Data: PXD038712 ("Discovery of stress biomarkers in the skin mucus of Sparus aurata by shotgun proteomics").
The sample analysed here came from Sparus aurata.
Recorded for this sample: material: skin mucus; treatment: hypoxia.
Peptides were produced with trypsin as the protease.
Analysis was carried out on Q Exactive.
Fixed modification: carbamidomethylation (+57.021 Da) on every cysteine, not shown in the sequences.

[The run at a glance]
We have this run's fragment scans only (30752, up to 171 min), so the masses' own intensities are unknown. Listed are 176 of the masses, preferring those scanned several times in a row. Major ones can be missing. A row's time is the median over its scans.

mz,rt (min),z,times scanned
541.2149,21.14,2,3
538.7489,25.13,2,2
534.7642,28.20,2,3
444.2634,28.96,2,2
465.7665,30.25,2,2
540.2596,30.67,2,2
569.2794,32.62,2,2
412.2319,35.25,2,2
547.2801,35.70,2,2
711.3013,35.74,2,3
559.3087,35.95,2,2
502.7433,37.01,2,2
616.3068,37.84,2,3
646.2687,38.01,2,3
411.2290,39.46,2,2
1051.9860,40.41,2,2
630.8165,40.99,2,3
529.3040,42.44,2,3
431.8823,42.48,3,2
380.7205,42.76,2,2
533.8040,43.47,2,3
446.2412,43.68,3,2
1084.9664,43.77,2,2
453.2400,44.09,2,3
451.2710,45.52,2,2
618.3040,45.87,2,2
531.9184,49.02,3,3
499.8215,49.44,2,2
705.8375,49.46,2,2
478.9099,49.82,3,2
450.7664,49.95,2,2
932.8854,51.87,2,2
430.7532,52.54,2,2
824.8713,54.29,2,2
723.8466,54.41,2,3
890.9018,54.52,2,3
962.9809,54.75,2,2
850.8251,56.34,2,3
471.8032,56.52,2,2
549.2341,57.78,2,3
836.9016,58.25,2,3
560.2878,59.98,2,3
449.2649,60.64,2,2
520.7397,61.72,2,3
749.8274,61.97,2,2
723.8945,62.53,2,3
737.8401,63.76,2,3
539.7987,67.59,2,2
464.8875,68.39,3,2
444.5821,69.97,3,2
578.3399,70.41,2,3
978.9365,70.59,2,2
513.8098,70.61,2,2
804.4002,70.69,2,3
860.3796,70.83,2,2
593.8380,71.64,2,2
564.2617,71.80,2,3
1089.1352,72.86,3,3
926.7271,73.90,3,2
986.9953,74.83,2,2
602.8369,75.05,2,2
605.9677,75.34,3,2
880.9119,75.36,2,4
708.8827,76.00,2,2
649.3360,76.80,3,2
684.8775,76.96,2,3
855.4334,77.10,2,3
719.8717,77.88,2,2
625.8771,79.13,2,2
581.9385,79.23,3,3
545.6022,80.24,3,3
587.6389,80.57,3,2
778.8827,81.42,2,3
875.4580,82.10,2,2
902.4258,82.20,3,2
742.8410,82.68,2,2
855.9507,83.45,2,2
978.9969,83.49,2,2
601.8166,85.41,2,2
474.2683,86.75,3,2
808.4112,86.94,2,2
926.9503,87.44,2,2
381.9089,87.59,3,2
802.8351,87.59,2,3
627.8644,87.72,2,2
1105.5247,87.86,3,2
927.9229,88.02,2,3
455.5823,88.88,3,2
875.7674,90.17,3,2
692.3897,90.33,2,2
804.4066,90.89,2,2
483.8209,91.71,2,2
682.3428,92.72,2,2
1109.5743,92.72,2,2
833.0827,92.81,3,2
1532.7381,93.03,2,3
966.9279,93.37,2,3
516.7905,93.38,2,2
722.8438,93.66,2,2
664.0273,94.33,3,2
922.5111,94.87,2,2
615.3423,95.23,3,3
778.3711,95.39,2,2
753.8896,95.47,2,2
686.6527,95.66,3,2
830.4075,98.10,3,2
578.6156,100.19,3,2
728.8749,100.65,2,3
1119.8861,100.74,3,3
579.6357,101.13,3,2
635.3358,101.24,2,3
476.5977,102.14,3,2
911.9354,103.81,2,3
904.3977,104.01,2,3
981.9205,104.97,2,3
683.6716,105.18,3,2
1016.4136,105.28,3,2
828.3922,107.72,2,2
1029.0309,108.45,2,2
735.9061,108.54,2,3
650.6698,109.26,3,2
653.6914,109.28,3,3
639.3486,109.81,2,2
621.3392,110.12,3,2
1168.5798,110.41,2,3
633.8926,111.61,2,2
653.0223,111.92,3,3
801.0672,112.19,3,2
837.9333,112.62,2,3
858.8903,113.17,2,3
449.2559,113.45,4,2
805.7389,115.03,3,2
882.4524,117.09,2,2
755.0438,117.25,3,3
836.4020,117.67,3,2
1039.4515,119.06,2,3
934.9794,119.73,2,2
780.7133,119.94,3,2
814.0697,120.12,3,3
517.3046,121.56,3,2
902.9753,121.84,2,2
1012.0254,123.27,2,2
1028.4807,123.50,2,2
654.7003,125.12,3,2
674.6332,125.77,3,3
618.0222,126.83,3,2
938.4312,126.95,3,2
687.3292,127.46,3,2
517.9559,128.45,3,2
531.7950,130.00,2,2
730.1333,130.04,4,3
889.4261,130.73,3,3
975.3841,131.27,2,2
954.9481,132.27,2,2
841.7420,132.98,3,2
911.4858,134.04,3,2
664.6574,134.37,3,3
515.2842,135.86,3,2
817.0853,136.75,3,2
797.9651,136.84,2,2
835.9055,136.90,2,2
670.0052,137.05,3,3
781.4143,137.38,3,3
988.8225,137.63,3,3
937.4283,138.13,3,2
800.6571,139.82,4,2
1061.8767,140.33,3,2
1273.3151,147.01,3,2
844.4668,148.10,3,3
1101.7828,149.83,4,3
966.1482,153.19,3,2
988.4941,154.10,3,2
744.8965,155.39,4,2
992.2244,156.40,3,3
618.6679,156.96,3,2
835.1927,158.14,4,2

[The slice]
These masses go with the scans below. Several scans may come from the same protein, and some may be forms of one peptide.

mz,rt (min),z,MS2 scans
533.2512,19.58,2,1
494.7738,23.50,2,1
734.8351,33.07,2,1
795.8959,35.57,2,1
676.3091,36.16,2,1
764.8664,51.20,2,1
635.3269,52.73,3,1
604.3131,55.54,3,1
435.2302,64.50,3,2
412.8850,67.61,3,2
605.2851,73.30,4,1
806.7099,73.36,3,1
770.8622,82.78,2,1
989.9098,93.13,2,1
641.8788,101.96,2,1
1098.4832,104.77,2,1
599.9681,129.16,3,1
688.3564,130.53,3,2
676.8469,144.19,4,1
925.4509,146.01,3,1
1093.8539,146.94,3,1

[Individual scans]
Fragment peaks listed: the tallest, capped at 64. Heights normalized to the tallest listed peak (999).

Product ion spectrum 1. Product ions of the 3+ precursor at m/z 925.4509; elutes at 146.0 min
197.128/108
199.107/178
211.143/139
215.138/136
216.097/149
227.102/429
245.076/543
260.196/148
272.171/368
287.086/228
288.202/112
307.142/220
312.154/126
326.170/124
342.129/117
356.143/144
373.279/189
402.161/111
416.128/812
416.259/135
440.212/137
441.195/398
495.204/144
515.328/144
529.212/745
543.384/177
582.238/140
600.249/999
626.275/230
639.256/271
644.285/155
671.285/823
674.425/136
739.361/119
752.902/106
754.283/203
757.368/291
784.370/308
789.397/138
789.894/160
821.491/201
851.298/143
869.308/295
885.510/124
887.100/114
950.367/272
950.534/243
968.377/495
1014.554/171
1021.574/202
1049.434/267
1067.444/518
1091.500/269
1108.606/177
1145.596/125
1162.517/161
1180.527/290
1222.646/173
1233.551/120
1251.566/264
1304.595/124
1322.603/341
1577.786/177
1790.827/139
ID: ELSQADLPEVDPEENSAEFMGILIK
Match confidence: very high, 99%
Source protein: Exocyst complex component Sec8 (EXOC4, A0A671Z1S1)
Annotated peaks: 441.195 is b4-NH3; 757.368 is b7; 1180.527 is b11-NH3; 950.534 is y8; 626.275 is b6-H2O; 1021.574 is y9; 821.491 is y7; 373.279 is y3; 1108.606 is y10; 543.384 is y5; 1577.786 is y14; 1222.646 is y11; 789.894 is y14^2 13C; 644.285 is b6; 260.196 is y2; 356.143 is int(PEE); 789.397 is y14^2; 440.212 is b4-H2O; 215.138 is a2; 674.425 is y6; 312.154 is b3-H2O; 326.170 is int(DLP); 739.361 is b7-H2O; 342.129 is int(DPE); 402.161 is int(SQAD)

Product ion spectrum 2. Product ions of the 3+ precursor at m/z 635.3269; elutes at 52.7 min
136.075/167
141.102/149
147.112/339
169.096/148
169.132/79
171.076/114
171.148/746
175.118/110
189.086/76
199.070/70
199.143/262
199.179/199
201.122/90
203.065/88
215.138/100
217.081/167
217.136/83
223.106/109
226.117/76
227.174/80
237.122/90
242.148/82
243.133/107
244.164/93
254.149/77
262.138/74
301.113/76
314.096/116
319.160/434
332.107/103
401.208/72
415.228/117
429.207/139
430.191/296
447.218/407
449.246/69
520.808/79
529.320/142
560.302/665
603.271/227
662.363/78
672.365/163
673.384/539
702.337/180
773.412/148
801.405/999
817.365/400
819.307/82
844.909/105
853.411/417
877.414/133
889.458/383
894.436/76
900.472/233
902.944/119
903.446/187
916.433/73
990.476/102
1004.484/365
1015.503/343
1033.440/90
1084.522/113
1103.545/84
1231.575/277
ID: VVSRTEEVDSEIIQGDK
Match confidence: very high, 99%
Source protein: Keratin 97 (LOC115578798, A0A671TRP5) (or a close relative)
Annotated peaks: 801.405 is b7; 171.148 is a2; 560.302 is y5; 673.384 is y6; 319.160 is y3; 853.411 is y15^2; 447.218 is y4; 889.458 is y8; 1004.484 is y9; 1015.503 is b9; 147.112 is y1; 430.191 is y4-NH3; 1231.575 is b11; 199.143 is b2; 900.472 is b8; 199.179 is int(II-CO); 903.446 is y16^2 13C; 217.081 is int(SE); 672.365 is b6; 773.412 is a7; 429.207 is y4-H2O; 902.944 is y16^2; 314.096 is int(DSE-H2O); 1084.522 is b10-H2O; 243.133 is int(EI); 332.107 is int(DSE); 215.138 is int(EI-CO); 203.065 is int(DS); 1103.545 is y10; 242.148 is int(IQ); 227.174 is int(II); 894.436 is y16-NH3^2; 301.113 is int(QGD); 189.086 is int(SE-CO); 262.138 is y2; 401.208 is b7^2; 199.070 is int(SE-H2O)

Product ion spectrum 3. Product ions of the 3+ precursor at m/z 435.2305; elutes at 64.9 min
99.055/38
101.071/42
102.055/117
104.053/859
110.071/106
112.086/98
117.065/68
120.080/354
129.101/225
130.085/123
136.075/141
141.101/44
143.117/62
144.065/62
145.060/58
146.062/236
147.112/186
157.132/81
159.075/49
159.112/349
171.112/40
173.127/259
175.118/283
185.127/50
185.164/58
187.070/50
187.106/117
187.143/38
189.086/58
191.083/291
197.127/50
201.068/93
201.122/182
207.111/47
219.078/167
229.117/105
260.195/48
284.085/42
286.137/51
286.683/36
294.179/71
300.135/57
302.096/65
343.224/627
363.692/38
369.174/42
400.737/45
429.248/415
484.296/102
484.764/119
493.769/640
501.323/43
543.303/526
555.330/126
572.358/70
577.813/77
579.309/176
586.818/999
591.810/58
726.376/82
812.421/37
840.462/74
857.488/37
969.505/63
ID: MSVEGDIAGLRR
Match confidence: very high, 99%
Source protein: Keratin 97 (LOC115578798, A0A671TRP5) (or a close relative)
Annotated peaks: 586.818 is y11^2; 104.053 is imm. M; 493.769 is y9^2; 343.224 is y6^2; 543.303 is y10^2; 429.248 is y8^2; 159.112 is int(SV-CO); 191.083 is a2; 175.118 is y1; 201.122 is int(VE-CO); 219.078 is b2; 555.330 is y5-NH3; 484.764 is y9-H2O^2; 187.106 is int(SV); 102.055 is imm. E; 229.117 is int(VE); 484.296 is y4-NH3; 112.086 is imm. R-NH3; 201.068 is b2-H2O; 157.132 is int(IA-CO); 577.813 is y11-H2O^2; 840.462 is y8-NH3; 572.358 is y5; 302.096 is int(EGD); 969.505 is y9-NH3; 143.117 is int(GL-CO); 300.135 is b3-H2O; 286.137 is int(VEG); 185.127 is int(IA); 187.070 is int(EG); 159.075 is int(EG-CO); 400.737 is y7^2; 501.323 is y4; 284.085 is int(EGD-H2O); 171.112 is int(GL); 857.488 is y8; 286.683 is y5^2

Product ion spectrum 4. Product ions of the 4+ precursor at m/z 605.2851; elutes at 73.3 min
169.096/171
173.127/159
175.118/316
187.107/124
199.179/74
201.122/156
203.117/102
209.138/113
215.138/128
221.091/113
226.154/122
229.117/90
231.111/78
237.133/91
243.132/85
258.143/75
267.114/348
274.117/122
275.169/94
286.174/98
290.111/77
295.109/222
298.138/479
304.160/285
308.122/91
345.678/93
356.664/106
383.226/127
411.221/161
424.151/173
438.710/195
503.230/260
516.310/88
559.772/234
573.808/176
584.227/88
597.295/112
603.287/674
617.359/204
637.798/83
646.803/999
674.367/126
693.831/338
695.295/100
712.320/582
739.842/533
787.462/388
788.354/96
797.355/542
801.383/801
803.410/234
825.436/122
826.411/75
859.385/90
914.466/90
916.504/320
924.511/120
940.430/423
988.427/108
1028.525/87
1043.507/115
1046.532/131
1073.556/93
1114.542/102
ID: KPENQDIDWSSIEGETREER
Match confidence: very high, 99%
Source protein: Lymphocyte cytosolic protein 1 (L-plastin) (LCP1, A0A671TQQ4)
Annotated peaks: 646.803 is y11^2; 801.383 is y6-H2O; 603.287 is y10^2; 712.320 is b6; 797.355 is y13^2; 739.842 is y12^2; 940.430 is b8; 175.118 is y1; 304.160 is y2; 503.230 is y8^2; 559.772 is y9^2; 438.710 is y7^2; 169.096 is b3-H2O^2; 173.127 is int(SI-CO); 201.122 is int(SI); 215.138 is int(IE-CO); 274.117 is int(WS); 226.154 is b2; 597.295 is b5; 988.427 is y8-NH3; 356.664 is b6^2; 695.295 is b6-NH3; 788.354 is y13-H2O^2; 345.678 is y5^2; 229.117 is int(DI); 859.385 is y7-NH3; 584.227 is int(PENQD); 243.132 is int(IE); 637.798 is y11-H2O^2

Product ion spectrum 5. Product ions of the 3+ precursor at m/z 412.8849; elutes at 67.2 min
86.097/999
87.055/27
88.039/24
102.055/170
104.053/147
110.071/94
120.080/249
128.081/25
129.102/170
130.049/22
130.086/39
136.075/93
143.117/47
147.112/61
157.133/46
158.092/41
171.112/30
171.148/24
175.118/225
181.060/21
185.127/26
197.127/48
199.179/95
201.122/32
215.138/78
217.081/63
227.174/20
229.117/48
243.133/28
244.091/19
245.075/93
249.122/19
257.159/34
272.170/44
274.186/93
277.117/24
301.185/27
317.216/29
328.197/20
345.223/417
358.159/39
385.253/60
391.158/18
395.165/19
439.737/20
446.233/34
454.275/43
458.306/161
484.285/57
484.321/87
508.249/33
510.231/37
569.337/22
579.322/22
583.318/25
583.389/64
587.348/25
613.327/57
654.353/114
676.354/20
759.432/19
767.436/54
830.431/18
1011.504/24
ID: MKFENELAVR
Match confidence: very high, 99%
Source protein: Keratin 97 (LOC115578798, A0A671TRP5) (or a close relative)
Annotated peaks: 86.097 is imm. L/I; 345.223 is y3; 120.080 is imm. F; 175.118 is y1; 102.055 is imm. E; 458.306 is y4; 104.053 is imm. M; 274.186 is y2; 215.138 is int(EL-CO); 143.117 is int(AV-CO); 157.133 is int(LA-CO); 158.092 is y1-NH3; 257.159 is y2-NH3; 171.112 is int(AV); 243.133 is int(EL); 87.055 is imm. N; 185.127 is int(LA); 587.348 is y5; 277.117 is int(FE); 569.337 is y5-H2O; 328.197 is y3-NH3; 249.122 is int(FE-CO); 244.091 is int(EN); 830.431 is y7; 391.158 is int(FEN)
Looks chimeric with: ILDEIAEHGIK [z=3] - 147.112 is y1; 227.174 is b2; 317.216 is y3; 454.275 is y4; 583.318 is y5; 654.353 is y6; 767.436 is y7; 1011.504 is y9

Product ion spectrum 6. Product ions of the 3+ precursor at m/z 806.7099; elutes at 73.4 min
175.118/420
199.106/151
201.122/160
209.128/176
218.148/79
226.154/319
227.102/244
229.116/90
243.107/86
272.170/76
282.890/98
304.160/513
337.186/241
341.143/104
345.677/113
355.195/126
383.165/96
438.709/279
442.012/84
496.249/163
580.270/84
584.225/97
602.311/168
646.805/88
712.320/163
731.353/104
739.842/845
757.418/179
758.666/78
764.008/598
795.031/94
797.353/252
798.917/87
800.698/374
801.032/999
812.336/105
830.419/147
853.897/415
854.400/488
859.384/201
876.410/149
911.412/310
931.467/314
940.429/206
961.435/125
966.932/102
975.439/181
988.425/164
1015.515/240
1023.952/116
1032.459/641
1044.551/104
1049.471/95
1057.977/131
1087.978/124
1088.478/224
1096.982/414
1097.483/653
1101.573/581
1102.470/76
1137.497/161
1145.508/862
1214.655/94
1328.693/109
The same neutral mass as scan 4, in a different charge state and at about the same time. Recurring here: that scan's b8, y1, y2, y5^2, y7^2, y11^2, y12^2 and y13^2.
ID: KPENQDIDWSSIEGETREER
Match confidence: very high, 99%
Source protein: Lymphocyte cytosolic protein 1 (L-plastin) (LCP1, A0A671TQQ4)
Annotated peaks: 801.032 is parent-NH3^3; 1145.508 is y19^2; 739.842 is y12^2; 1097.483 is y18^2 13C; 1032.459 is y17^2; 764.008 is y19^3; 304.160 is y2; 854.400 is y14^2 13C; 175.118 is y1; 853.897 is y14^2; 1096.982 is y18^2; 800.698 is parent-H2O^3; 226.154 is b2; 911.412 is y15^2; 438.709 is y7^2; 797.353 is y13^2; 227.102 is int(PE); 337.186 is b3-H2O; 1088.478 is y18-H2O^2 13C; 940.429 is b8; 859.384 is y7-NH3; 975.439 is y16^2; 209.128 is b2-NH3; 988.425 is y8-NH3; 712.320 is b6; 201.122 is int(SI); 199.106 is int(PE-CO); 876.410 is y7; 1057.977 is b18^2; 355.195 is b3; 1087.978 is y18-H2O^2; 1023.952 is y17-NH3^2; 345.677 is y5^2; 341.143 is int(PEN); 966.932 is y16-NH3^2; 584.225 is int(PENQD); 1049.471 is b18-NH3^2; 229.116 is int(DI); 646.805 is y11^2; 243.107 is int(NQ); 580.270 is b5-NH3

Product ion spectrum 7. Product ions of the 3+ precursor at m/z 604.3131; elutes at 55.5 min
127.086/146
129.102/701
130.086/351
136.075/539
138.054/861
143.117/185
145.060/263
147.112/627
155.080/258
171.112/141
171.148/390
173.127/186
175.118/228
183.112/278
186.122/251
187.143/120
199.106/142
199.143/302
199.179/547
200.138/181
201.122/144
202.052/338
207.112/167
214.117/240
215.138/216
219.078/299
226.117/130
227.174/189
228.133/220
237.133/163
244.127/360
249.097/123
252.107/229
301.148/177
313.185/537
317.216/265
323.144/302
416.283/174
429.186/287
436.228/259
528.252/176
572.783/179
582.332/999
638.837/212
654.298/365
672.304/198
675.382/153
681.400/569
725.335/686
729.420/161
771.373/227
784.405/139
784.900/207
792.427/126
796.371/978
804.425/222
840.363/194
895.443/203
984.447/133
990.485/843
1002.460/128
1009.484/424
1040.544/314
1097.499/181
ID: SGVYQHVSGSQVGGHAIK
Match confidence: very high, 99%
Source protein: Cathepsin B (CTSB, A0A671UWB0)
Annotated peaks: 582.332 is y6; 129.102 is y1-H2O; 147.112 is y1; 681.400 is y7; 136.075 is imm. Y; 654.298 is b6-H2O; 244.127 is b3; 130.086 is y1-NH3; 1040.544 is y11; 323.144 is int(GGHA); 429.186 is int(YQH); 145.060 is b2; 214.117 is int(VGG); 252.107 is int(GGH); 771.373 is b7; 638.837 is y13^2; 784.900 is y15^2 13C; 672.304 is b6; 528.252 is int(VYQH); 784.405 is y15^2; 984.447 is b10-H2O; 226.117 is b3-H2O; 1002.460 is b10; 792.427 is y8-NH3
Looks chimeric with: AM(+15.99)GEECVVGIK [z=2] - 219.078 is b2; 317.216 is y3; 416.283 is y4; 675.382 is y6; 804.425 is y7; 990.485 is y9

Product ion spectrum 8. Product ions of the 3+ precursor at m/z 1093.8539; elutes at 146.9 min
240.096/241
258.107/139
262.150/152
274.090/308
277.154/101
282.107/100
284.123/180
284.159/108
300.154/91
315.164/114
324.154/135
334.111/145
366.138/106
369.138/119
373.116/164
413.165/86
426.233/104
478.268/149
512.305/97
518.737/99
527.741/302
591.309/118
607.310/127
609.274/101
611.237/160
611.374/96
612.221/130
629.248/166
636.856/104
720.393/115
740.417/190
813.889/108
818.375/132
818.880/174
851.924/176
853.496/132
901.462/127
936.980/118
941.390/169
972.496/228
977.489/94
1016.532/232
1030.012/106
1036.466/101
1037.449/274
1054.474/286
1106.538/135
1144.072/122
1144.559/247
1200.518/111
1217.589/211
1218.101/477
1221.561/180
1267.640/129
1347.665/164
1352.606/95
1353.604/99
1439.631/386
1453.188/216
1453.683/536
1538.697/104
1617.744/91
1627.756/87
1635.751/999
ID: QQEQDPTNLYISNLPVSMDEQELESMLK
Match confidence: high, 90%
Source protein: RNA binding motif, single stranded interacting protein 2a (LOC115583760, A0A671YEJ7)
Annotated peaks: 1635.751 is y14; 1218.101 is y21-H2O^2; 1439.631 is y12; 1054.474 is b9; 1037.449 is b9-NH3; 240.096 is b2-NH3; 1221.561 is y10; 818.880 is y14^2 13C; 941.390 is b8; 629.248 is b5; 611.237 is b5-H2O; 478.268 is y4; 258.107 is int(QE); 1106.538 is y9; 818.375 is y14^2; 612.221 is b5-NH3; 607.310 is y5; 369.138 is b3-NH3; 720.393 is y6; 315.164 is int(ISN); 1200.518 is b10-NH3; 284.159 is int(PVS); 426.233 is int(PTNL); 1538.697 is y13; 1036.466 is b9-H2O; 277.154 is int(LY); 1353.604 is y11 13C; 1352.606 is y11; 977.489 is y8; 1617.744 is y14-H2O; 1627.756 is b14-NH3

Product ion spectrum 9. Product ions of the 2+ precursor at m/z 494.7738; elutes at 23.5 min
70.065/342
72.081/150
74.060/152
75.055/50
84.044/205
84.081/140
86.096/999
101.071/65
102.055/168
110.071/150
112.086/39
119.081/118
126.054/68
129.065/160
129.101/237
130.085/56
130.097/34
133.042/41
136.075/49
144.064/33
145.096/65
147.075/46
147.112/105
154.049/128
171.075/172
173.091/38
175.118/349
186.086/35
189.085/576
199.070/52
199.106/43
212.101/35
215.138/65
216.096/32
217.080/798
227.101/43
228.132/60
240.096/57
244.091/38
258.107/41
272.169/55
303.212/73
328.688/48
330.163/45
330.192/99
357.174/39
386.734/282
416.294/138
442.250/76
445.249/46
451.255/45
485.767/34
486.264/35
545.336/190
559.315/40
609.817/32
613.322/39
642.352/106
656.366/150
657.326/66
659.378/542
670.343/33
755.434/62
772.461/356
ID: SEINELKR
Match confidence: very high, 99%
Source protein: Keratin 97 (LOC115578798, A0A671TRP5) (or a close relative)
Annotated peaks: 86.096 is imm. L/I; 217.080 is b2; 189.085 is a2; 659.378 is y5; 772.461 is y6; 175.118 is y1; 386.734 is y6^2; 84.044 is imm. E-H2O; 545.336 is y4; 102.055 is imm. E; 84.081 is imm. K-NH3; 416.294 is y3; 642.352 is y5-NH3; 330.192 is y5^2; 442.250 is y7-H2O^2; 303.212 is y2; 755.434 is y6-NH3; 228.132 is int(IN); 199.070 is b2-H2O; 330.163 is b3; 451.255 is y7^2; 357.174 is int(EIN); 112.086 is imm. R-NH3; 244.091 is int(NE); 486.264 is parent-H2O^2 13C; 485.767 is parent-H2O^2; 216.096 is int(NE-CO)

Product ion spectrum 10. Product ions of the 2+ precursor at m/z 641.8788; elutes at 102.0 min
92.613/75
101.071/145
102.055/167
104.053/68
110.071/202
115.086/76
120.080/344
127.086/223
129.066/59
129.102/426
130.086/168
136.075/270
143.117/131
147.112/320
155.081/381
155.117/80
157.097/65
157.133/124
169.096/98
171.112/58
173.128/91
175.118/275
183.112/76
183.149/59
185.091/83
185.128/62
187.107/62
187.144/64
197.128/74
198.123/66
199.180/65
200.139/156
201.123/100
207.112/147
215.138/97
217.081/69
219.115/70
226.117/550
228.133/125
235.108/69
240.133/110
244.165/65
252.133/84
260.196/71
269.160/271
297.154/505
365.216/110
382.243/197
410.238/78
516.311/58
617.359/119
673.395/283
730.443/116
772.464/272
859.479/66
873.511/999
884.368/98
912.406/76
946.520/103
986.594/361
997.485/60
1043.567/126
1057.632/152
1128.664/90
ID: GPAAITVSNILAR
Match confidence: very high, 99%
Source protein: Neurobeachin (LRBA, A0A671U652)
Annotated peaks: 873.511 is y8; 226.117 is b3; 297.154 is b4; 155.081 is b2; 986.594 is y9; 673.395 is y6; 175.118 is y1; 772.464 is y7; 269.160 is a4; 127.086 is a2; 382.243 is a5; 200.139 is int(NI-CO); 1057.632 is y10; 228.133 is int(NI); 157.133 is int(AI-CO); 240.133 is int(PAA); 201.123 is int(TV); 169.096 is int(PA); 215.138 is int(IT); 173.128 is int(TV-CO); 1128.664 is y11; 410.238 is b5; 183.112 is int(TV-H2O); 197.128 is int(IT-H2O); 198.123 is a3; 187.144 is int(IT-CO); 185.128 is int(AI); 187.107 is int(VS)

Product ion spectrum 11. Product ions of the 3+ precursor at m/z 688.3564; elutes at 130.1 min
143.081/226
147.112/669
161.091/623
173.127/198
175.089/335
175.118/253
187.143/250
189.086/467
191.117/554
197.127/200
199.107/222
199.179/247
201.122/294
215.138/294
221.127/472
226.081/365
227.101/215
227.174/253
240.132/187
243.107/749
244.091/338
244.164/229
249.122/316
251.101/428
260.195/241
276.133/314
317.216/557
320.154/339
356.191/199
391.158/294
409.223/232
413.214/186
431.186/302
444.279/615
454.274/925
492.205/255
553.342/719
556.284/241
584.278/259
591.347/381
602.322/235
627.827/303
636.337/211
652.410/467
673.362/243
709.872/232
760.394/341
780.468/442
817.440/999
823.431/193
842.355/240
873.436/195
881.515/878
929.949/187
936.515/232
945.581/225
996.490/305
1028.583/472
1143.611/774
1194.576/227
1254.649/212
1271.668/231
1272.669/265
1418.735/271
ID: TSNQLTFQDFTQVVHGLK
Match confidence: very high, 99%
Source protein: Lymphocyte cytosolic protein 1 (L-plastin) (LCP1, A0A671TQQ4)
Annotated peaks: 454.274 is y4; 881.515 is y8; 1143.611 is y10; 243.107 is int(NQ); 553.342 is y5; 147.112 is y1; 161.091 is a2; 317.216 is y3; 221.127 is int(TF-CO); 1028.583 is y9; 652.410 is y6; 189.086 is b2; 780.468 is y7; 760.394 is y13^2; 244.091 is int(QD); 249.122 is int(TF); 276.133 is int(FQ); 627.827 is y11-NH3^2; 431.186 is b4; 391.158 is int(FQD); 215.138 is int(LT); 1418.735 is y12; 1272.669 is y11 13C; 492.205 is int(TFQD); 187.143 is int(LT-CO); 260.195 is y2; 709.872 is y12^2; 1271.668 is y11; 1254.649 is y11-NH3; 636.337 is y11^2; 197.127 is int(LT-H2O); 356.191 is int(NQL)
Looks chimeric with: AFDLHPPFAVEEQKDPDPEFPTVK [z=4] - 444.279 is y4; 584.278 is b5; 591.347 is y5; 817.440 is y7; 996.490 is b9

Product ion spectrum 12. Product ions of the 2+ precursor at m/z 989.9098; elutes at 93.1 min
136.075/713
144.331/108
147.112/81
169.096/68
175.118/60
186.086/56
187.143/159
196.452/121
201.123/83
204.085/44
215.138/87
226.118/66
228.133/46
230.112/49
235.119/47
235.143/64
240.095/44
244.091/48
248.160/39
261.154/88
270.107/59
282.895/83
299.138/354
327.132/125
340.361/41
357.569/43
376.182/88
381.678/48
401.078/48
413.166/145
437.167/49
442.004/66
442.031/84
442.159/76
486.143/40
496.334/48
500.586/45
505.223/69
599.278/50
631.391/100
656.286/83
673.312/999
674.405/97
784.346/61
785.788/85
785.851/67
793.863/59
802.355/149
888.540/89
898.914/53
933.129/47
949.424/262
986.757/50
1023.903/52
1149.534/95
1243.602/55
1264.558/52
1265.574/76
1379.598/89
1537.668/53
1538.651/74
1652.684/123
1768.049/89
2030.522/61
ID: YYDGTDDSIFEPAEDNK
Match confidence: very high, 99%
Source protein: Adenosine deaminase RNA specific (adar, A0A671WCS5)
Annotated peaks: 673.312 is y6; 136.075 is imm. Y; 299.138 is a2; 949.424 is y8; 802.355 is y7; 413.166 is int(PAED); 327.132 is b2; 1652.684 is y15; 1149.534 is y10; 1379.598 is y12; 261.154 is y2; 376.182 is y3; 656.286 is y6-NH3; 201.123 is int(SI); 147.112 is y1; 442.159 is b3; 505.223 is y4; 169.096 is int(PA); 784.346 is y7-H2O; 1537.668 is y14; 1264.558 is y11; 437.167 is int(YDGT)

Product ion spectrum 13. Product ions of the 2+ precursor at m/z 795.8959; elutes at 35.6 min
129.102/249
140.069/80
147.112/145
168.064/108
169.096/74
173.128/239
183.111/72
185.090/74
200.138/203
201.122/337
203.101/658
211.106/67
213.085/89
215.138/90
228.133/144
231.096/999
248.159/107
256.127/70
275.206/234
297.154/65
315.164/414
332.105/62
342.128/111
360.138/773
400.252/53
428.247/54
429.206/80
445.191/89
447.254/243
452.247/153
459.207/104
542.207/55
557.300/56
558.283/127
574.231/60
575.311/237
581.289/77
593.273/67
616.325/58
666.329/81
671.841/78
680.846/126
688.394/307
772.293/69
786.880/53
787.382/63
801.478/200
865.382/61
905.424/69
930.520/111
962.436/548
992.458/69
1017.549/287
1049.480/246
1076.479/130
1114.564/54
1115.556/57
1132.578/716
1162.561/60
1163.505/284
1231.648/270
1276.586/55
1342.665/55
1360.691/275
ID: TEEVDSEIIQGDKK
Match confidence: very high, 99%
Source protein: Keratin 97 (LOC115578798, A0A671TRP5) (or a close relative)
Annotated peaks: 231.096 is b2; 360.138 is b3; 1132.578 is y10; 203.101 is a2; 688.394 is y6; 1017.549 is y9; 1360.691 is y12; 1231.648 is y11; 129.102 is y1-H2O; 447.254 is y4; 575.311 is y5; 275.206 is y2; 801.478 is y7; 147.112 is y1; 558.283 is y5-NH3; 680.846 is y12^2; 342.128 is b3-H2O; 930.520 is y8; 459.207 is b4; 213.085 is b2-H2O; 445.191 is int(DSEI); 429.206 is int(QGDK); 671.841 is y12-H2O^2; 772.293 is b7-H2O; 787.382 is parent-NH3^2; 332.105 is int(DSE); 574.231 is b5; 616.325 is y11^2; 1115.556 is y10-NH3; 557.300 is y5-H2O; 1342.665 is y12-H2O; 1114.564 is y10-H2O; 786.880 is parent-H2O^2

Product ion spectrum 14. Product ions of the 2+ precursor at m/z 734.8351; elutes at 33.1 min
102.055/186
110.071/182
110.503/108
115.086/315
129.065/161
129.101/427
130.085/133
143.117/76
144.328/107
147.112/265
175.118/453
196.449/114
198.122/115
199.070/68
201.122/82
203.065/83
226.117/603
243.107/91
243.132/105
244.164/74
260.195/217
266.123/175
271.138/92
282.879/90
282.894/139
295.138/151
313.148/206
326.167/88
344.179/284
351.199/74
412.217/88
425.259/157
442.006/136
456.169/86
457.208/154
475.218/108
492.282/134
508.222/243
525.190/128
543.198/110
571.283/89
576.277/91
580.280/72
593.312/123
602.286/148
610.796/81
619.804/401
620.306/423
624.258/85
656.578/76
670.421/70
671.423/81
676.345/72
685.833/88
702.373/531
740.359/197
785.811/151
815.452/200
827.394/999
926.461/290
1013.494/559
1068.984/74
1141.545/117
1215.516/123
ID: DDPQSVSAEDLHR
Match confidence: very high, 99%
Source protein: Mini-chromosome maintenance complex-binding protein (MCMBP, A0A671XTQ0)
Annotated peaks: 827.394 is y7; 1013.494 is y9; 175.118 is y1; 620.306 is y11^2 13C; 619.804 is y11^2; 926.461 is y8; 313.148 is int(PQS); 740.359 is y6; 102.055 is imm. E; 110.071 is imm. H; 425.259 is y3; 295.138 is int(PQS-H2O); 525.190 is b5-H2O; 1141.545 is y10; 543.198 is b5; 571.283 is y10^2; 412.217 is int(PQSV); 456.169 is b4; 624.258 is b6-H2O; 203.065 is a2; 610.796 is y11-H2O^2

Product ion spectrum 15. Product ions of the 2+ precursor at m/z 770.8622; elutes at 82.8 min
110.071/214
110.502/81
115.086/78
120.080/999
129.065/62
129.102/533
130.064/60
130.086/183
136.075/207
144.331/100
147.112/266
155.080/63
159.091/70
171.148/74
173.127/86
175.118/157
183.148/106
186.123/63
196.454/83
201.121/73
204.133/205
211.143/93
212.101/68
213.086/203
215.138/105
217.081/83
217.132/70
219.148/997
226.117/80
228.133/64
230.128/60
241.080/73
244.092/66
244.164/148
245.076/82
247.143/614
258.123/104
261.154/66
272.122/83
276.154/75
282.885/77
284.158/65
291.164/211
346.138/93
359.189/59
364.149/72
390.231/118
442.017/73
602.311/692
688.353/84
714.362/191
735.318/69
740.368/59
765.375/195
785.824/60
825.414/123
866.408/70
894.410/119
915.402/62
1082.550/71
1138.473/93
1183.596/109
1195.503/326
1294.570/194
ID: FVVGDEEYPDVSGK
Match confidence: very high, 99%
Source protein: Eukaryotic translation initiation factor 2-alpha kinase 2 (A0A671VI40)
Annotated peaks: 120.080 is imm. F; 219.148 is a2; 602.311 is y6; 247.143 is b2; 129.102 is y1-H2O; 1195.503 is y11; 147.112 is y1; 291.164 is y3; 136.075 is imm. Y; 204.133 is y2; 213.086 is int(PD); 765.375 is y7; 1294.570 is y12; 130.086 is y1-NH3; 894.410 is y8; 390.231 is y4; 1138.473 is y10; 272.122 is int(VGD); 217.081 is int(DE-CO); 245.076 is int(DE); 186.123 is y2-H2O

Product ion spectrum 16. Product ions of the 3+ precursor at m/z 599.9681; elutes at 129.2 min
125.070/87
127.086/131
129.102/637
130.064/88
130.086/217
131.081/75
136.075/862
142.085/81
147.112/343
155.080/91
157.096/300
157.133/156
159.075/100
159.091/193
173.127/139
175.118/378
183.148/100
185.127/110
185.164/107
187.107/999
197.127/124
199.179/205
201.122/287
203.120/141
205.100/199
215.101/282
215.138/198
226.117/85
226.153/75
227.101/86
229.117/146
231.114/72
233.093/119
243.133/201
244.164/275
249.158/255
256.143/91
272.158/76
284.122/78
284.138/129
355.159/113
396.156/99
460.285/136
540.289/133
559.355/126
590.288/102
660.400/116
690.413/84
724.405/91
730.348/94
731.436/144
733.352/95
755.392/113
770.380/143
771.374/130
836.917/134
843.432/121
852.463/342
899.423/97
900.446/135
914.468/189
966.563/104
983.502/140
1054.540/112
ID: DVSAIEEAMGAALQQHK
Match confidence: high, 90%
Source protein: Exocyst complex component Sec8 (EXOC4, A0A671Z1S1)
Annotated peaks: 187.107 is a2; 129.102 is y1-H2O; 147.112 is y1; 852.463 is y8; 215.101 is b2; 130.086 is y1-NH3; 983.502 is y9; 540.289 is y4; 355.159 is b4-H2O; 1054.540 is y10; 724.405 is y6; 284.122 is b3-H2O; 272.158 is int(SAI)

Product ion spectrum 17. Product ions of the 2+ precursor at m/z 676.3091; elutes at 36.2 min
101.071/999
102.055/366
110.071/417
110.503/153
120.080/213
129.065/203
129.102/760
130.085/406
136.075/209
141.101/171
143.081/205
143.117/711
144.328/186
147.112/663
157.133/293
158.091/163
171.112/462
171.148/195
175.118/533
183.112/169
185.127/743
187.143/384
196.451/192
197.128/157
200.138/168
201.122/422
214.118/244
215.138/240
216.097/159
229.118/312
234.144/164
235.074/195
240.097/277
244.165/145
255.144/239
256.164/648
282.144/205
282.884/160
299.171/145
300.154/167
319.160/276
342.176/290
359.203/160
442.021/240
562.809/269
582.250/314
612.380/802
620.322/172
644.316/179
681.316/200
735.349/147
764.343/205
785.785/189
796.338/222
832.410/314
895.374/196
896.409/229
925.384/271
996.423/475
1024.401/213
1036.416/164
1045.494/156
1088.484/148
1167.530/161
ID: GLQQEDGSFAGDK
Match confidence: very high, 99%
Source protein: Geranylgeranyl transferase type-2 subunit beta (RABGGTB, A0A671WIG0)
Annotated peaks: 101.071 is imm. Q; 129.102 is y1-H2O; 143.117 is a2; 147.112 is y1; 171.112 is b2; 130.085 is y1-NH3; 102.055 is imm. E; 582.250 is y11-H2O^2; 319.160 is y3; 925.384 is y9; 796.338 is y8; 120.080 is imm. F; 282.144 is b3-NH3; 681.316 is y7; 1036.416 is y10-NH3; 299.171 is b3

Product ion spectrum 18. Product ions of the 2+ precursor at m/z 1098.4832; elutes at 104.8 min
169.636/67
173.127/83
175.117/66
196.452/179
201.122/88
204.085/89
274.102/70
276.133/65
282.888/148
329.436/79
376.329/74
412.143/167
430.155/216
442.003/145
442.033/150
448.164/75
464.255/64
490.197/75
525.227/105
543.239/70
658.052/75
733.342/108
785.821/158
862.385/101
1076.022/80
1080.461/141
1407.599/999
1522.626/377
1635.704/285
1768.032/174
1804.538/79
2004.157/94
ID: DASSSILDPTESMETAEEQR
Match confidence: high, 90%
Source protein: Mini-chromosome maintenance complex-binding protein (MCMBP, A0A671XTQ0)
Annotated peaks: 1407.599 is y12; 1522.626 is y13; 1635.704 is b16; 430.155 is b5-H2O; 1080.461 is y9; 733.342 is y6; 862.385 is y7; 201.122 is int(SI); 173.127 is int(SI-CO); 448.164 is b5; 543.239 is b6-H2O; 274.102 is b3; 175.117 is y1

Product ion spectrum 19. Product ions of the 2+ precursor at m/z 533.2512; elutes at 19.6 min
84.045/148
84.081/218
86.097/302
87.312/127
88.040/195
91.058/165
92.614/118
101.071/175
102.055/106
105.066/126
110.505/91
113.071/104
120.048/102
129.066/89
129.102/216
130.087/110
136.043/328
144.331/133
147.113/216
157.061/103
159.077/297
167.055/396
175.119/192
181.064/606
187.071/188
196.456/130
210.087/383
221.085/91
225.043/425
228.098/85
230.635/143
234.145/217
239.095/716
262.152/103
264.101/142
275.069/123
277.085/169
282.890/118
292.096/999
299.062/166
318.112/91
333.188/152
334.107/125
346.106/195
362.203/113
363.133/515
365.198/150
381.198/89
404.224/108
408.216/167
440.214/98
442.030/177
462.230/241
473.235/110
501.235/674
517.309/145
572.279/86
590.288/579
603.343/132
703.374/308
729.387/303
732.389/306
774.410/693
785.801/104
ID: DAM(+15.99)ELQQSK
Match confidence: high, 90%
Source protein: Protein FAM76B (FAM76B, A0A671VK56)
Annotated peaks: 732.389 is y6; 86.097 is imm. L/I; 159.077 is a2; 84.081 is imm. K-NH3; 234.145 is y2; 147.113 is y1; 129.102 is y1-H2O; 88.040 is a1; 187.071 is b2; 101.071 is imm. Q; 408.216 is y7-CH4SO^2; 84.045 is imm. E-H2O; 603.343 is y5; 334.107 is b3; 362.203 is y3; 130.087 is y1-NH3; 473.235 is y4-NH3; 102.055 is imm. E; 440.214 is y7^2

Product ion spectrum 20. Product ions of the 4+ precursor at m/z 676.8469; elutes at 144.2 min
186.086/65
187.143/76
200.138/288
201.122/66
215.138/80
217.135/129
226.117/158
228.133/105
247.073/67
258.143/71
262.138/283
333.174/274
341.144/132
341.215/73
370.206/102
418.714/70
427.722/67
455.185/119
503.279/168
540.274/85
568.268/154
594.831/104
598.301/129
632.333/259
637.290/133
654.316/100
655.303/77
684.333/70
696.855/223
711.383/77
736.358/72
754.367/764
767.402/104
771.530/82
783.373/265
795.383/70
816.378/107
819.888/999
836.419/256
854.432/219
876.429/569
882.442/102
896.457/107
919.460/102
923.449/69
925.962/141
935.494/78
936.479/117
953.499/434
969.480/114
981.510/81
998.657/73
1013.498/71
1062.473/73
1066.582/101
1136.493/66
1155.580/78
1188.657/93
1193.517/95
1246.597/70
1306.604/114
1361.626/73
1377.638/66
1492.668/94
ID: AKPQDNLSVIMDEIRAQYEGIADK
Match confidence: very high, 99%
Source protein: Keratin 97 (LOC115578798, A0A671TRP5) (or a close relative)
Annotated peaks: 819.888 is y14^2; 754.367 is y13^2; 876.429 is y15^2; 953.499 is b9; 200.138 is b2; 262.138 is y2; 333.174 is y3; 836.419 is b8-H2O; 696.855 is y12^2; 854.432 is b8; 503.279 is y5; 226.117 is int(PQ); 568.268 is int(PQDNL); 925.962 is y16^2; 637.290 is b6-NH3; 341.144 is int(PQD); 455.185 is int(PQDN); 936.479 is b9-NH3; 969.480 is y17^2; 228.133 is int(NL); 767.402 is b7; 1066.582 is b10; 654.316 is b6; 540.274 is b5; 935.494 is b9-H2O; 655.303 is int(PQDNLS); 418.714 is b8-H2O^2; 795.383 is y7; 923.449 is y8; 247.073 is int(MD); 427.722 is b8^2; 201.122 is int(LS)

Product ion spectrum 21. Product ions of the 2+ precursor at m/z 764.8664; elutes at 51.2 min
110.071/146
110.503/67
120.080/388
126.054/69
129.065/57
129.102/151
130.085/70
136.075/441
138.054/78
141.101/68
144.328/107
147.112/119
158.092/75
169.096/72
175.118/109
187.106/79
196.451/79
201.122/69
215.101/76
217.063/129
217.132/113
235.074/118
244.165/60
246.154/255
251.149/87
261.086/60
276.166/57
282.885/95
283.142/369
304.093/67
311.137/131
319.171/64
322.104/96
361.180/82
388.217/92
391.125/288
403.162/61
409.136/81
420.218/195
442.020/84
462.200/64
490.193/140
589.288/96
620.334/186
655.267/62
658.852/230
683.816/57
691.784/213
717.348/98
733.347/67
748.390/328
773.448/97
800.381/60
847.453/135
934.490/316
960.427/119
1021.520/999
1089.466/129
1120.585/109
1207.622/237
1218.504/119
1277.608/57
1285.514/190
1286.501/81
ID: SSM(+15.99)SVSSVQTVTGSR
Match confidence: very high, 98%
Source protein: Keratin 97 (LOC115578798, A0A671TRP5) (or a close relative)
Annotated peaks: 1021.520 is y10; 748.390 is y7; 934.490 is y9; 391.125 is b4-H2O; 1207.622 is y12; 420.218 is y4; 620.334 is y6; 490.193 is b5-H2O; 847.453 is y8; 175.118 is y1; 1120.585 is y11; 322.104 is b3; 409.136 is b4; 158.092 is y1-NH3; 304.093 is b3-H2O; 319.171 is y3
Looks chimeric with: FYEENEQLDDAR [z=2] - 246.154 is y2; 311.137 is b2; 361.180 is y3; 589.288 is y5; 717.348 is y6; 960.427 is y8

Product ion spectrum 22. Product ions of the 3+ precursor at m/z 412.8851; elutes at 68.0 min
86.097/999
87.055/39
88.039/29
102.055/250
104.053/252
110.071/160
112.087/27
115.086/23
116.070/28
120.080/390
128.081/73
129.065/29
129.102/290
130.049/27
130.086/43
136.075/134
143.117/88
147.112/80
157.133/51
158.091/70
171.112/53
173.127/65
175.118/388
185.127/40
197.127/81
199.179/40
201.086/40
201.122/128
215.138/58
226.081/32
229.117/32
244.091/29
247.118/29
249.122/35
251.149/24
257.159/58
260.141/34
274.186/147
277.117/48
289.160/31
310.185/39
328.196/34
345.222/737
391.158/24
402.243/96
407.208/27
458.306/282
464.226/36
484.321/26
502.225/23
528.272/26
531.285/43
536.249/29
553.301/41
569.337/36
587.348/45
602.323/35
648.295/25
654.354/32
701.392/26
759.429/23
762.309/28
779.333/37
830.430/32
The same precursor as scan 5. Shared peaks include scan 5's y1, y2, y3, y4, y5 and y7.
ID: MKFENELAVR
Match confidence: very high, 99%
Source protein: Keratin 97 (LOC115578798, A0A671TRP5) (or a close relative)
Annotated peaks: 86.097 is imm. L/I; 345.222 is y3; 120.080 is imm. F; 175.118 is y1; 458.306 is y4; 104.053 is imm. M; 102.055 is imm. E; 274.186 is y2; 143.117 is int(AV-CO); 158.091 is y1-NH3; 257.159 is y2-NH3; 171.112 is int(AV); 157.133 is int(LA-CO); 277.117 is int(FE); 587.348 is y5; 553.301 is y9^2; 185.127 is int(LA); 87.055 is imm. N; 779.333 is b6; 569.337 is y5-H2O; 249.122 is int(FE-CO); 260.141 is b2; 328.196 is y3-NH3; 830.430 is y7; 226.081 is int(EN-H2O); 536.249 is b4; 244.091 is int(EN); 762.309 is b6-NH3; 112.087 is imm. R-NH3; 407.208 is b3; 701.392 is y6; 391.158 is int(FEN)

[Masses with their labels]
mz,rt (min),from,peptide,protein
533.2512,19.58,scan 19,DAM(+15.99)ELQQSK,FAM76B
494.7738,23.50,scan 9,SEINELKR,Keratin 97 (A0A671TRP5) (or a close relative)
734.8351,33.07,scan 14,DDPQSVSAEDLHR,MCMBP
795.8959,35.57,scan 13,TEEVDSEIIQGDKK,Keratin 97 (A0A671TRP5) (or a close relative)
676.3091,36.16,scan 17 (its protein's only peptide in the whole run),GLQQEDGSFAGDK,RABGGTB (rests on one peptide)
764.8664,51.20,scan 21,SSM(+15.99)SVSSVQTVTGSR,Keratin 97 (A0A671TRP5) (or a close relative)
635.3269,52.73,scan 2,VVSRTEEVDSEIIQGDK,Keratin 97 (A0A671TRP5) (or a close relative)
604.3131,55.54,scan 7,SGVYQHVSGSQVGGHAIK,CTSB
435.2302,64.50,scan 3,MSVEGDIAGLRR,Keratin 97 (A0A671TRP5) (or a close relative)
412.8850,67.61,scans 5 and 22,MKFENELAVR,Keratin 97 (A0A671TRP5) (or a close relative)
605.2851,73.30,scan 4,KPENQDIDWSSIEGETREER,LCP1
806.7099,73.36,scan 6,KPENQDIDWSSIEGETREER,LCP1
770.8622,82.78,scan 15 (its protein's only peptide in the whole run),FVVGDEEYPDVSGK,Eukaryotic translation initiation factor 2-alpha kinase 2 (A0A671VI40) (rests on one peptide)
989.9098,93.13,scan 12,YYDGTDDSIFEPAEDNK,adar
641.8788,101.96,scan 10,GPAAITVSNILAR,LRBA
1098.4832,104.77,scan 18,DASSSILDPTESMETAEEQR,MCMBP
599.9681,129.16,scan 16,DVSAIEEAMGAALQQHK,EXOC4
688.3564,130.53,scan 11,TSNQLTFQDFTQVVHGLK,LCP1
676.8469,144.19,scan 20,AKPQDNLSVIMDEIRAQYEGIADK,Keratin 97 (A0A671TRP5) (or a close relative)
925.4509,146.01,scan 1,ELSQADLPEVDPEENSAEFMGILIK,EXOC4
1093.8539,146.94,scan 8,QQEQDPTNLYISNLPVSMDEQELESMLK,"RNA binding motif, single stranded interacting protein 2a (A0A671YEJ7)"

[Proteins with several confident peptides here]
- Scans 1 and 16: 2 peptides of Exocyst complex component Sec8 (EXOC4, A0A671Z1S1). These scans cover residues 266-290 and 827-843 of its 981 residues.
- Scans 2, 3, 5, 9, 13, 20, 21 and 22: 7 peptides of Keratin 97 (LOC115578798, A0A671TRP5). These scans cover residues 7-21, 154-175, 227-250, 282-289 and 413-430 of its 430 residues.
- Scans 4, 6 and 11: 2 peptides of Lymphocyte cytosolic protein 1 (L-plastin) (LCP1, A0A671TQQ4). These scans cover residues 61-78 and 373-392 of its 508 residues.
- Scans 14 and 18: 2 peptides of Mini-chromosome maintenance complex-binding protein (MCMBP, A0A671XTQ0). These scans cover residues 269-288 and 574-586 of its 633 residues.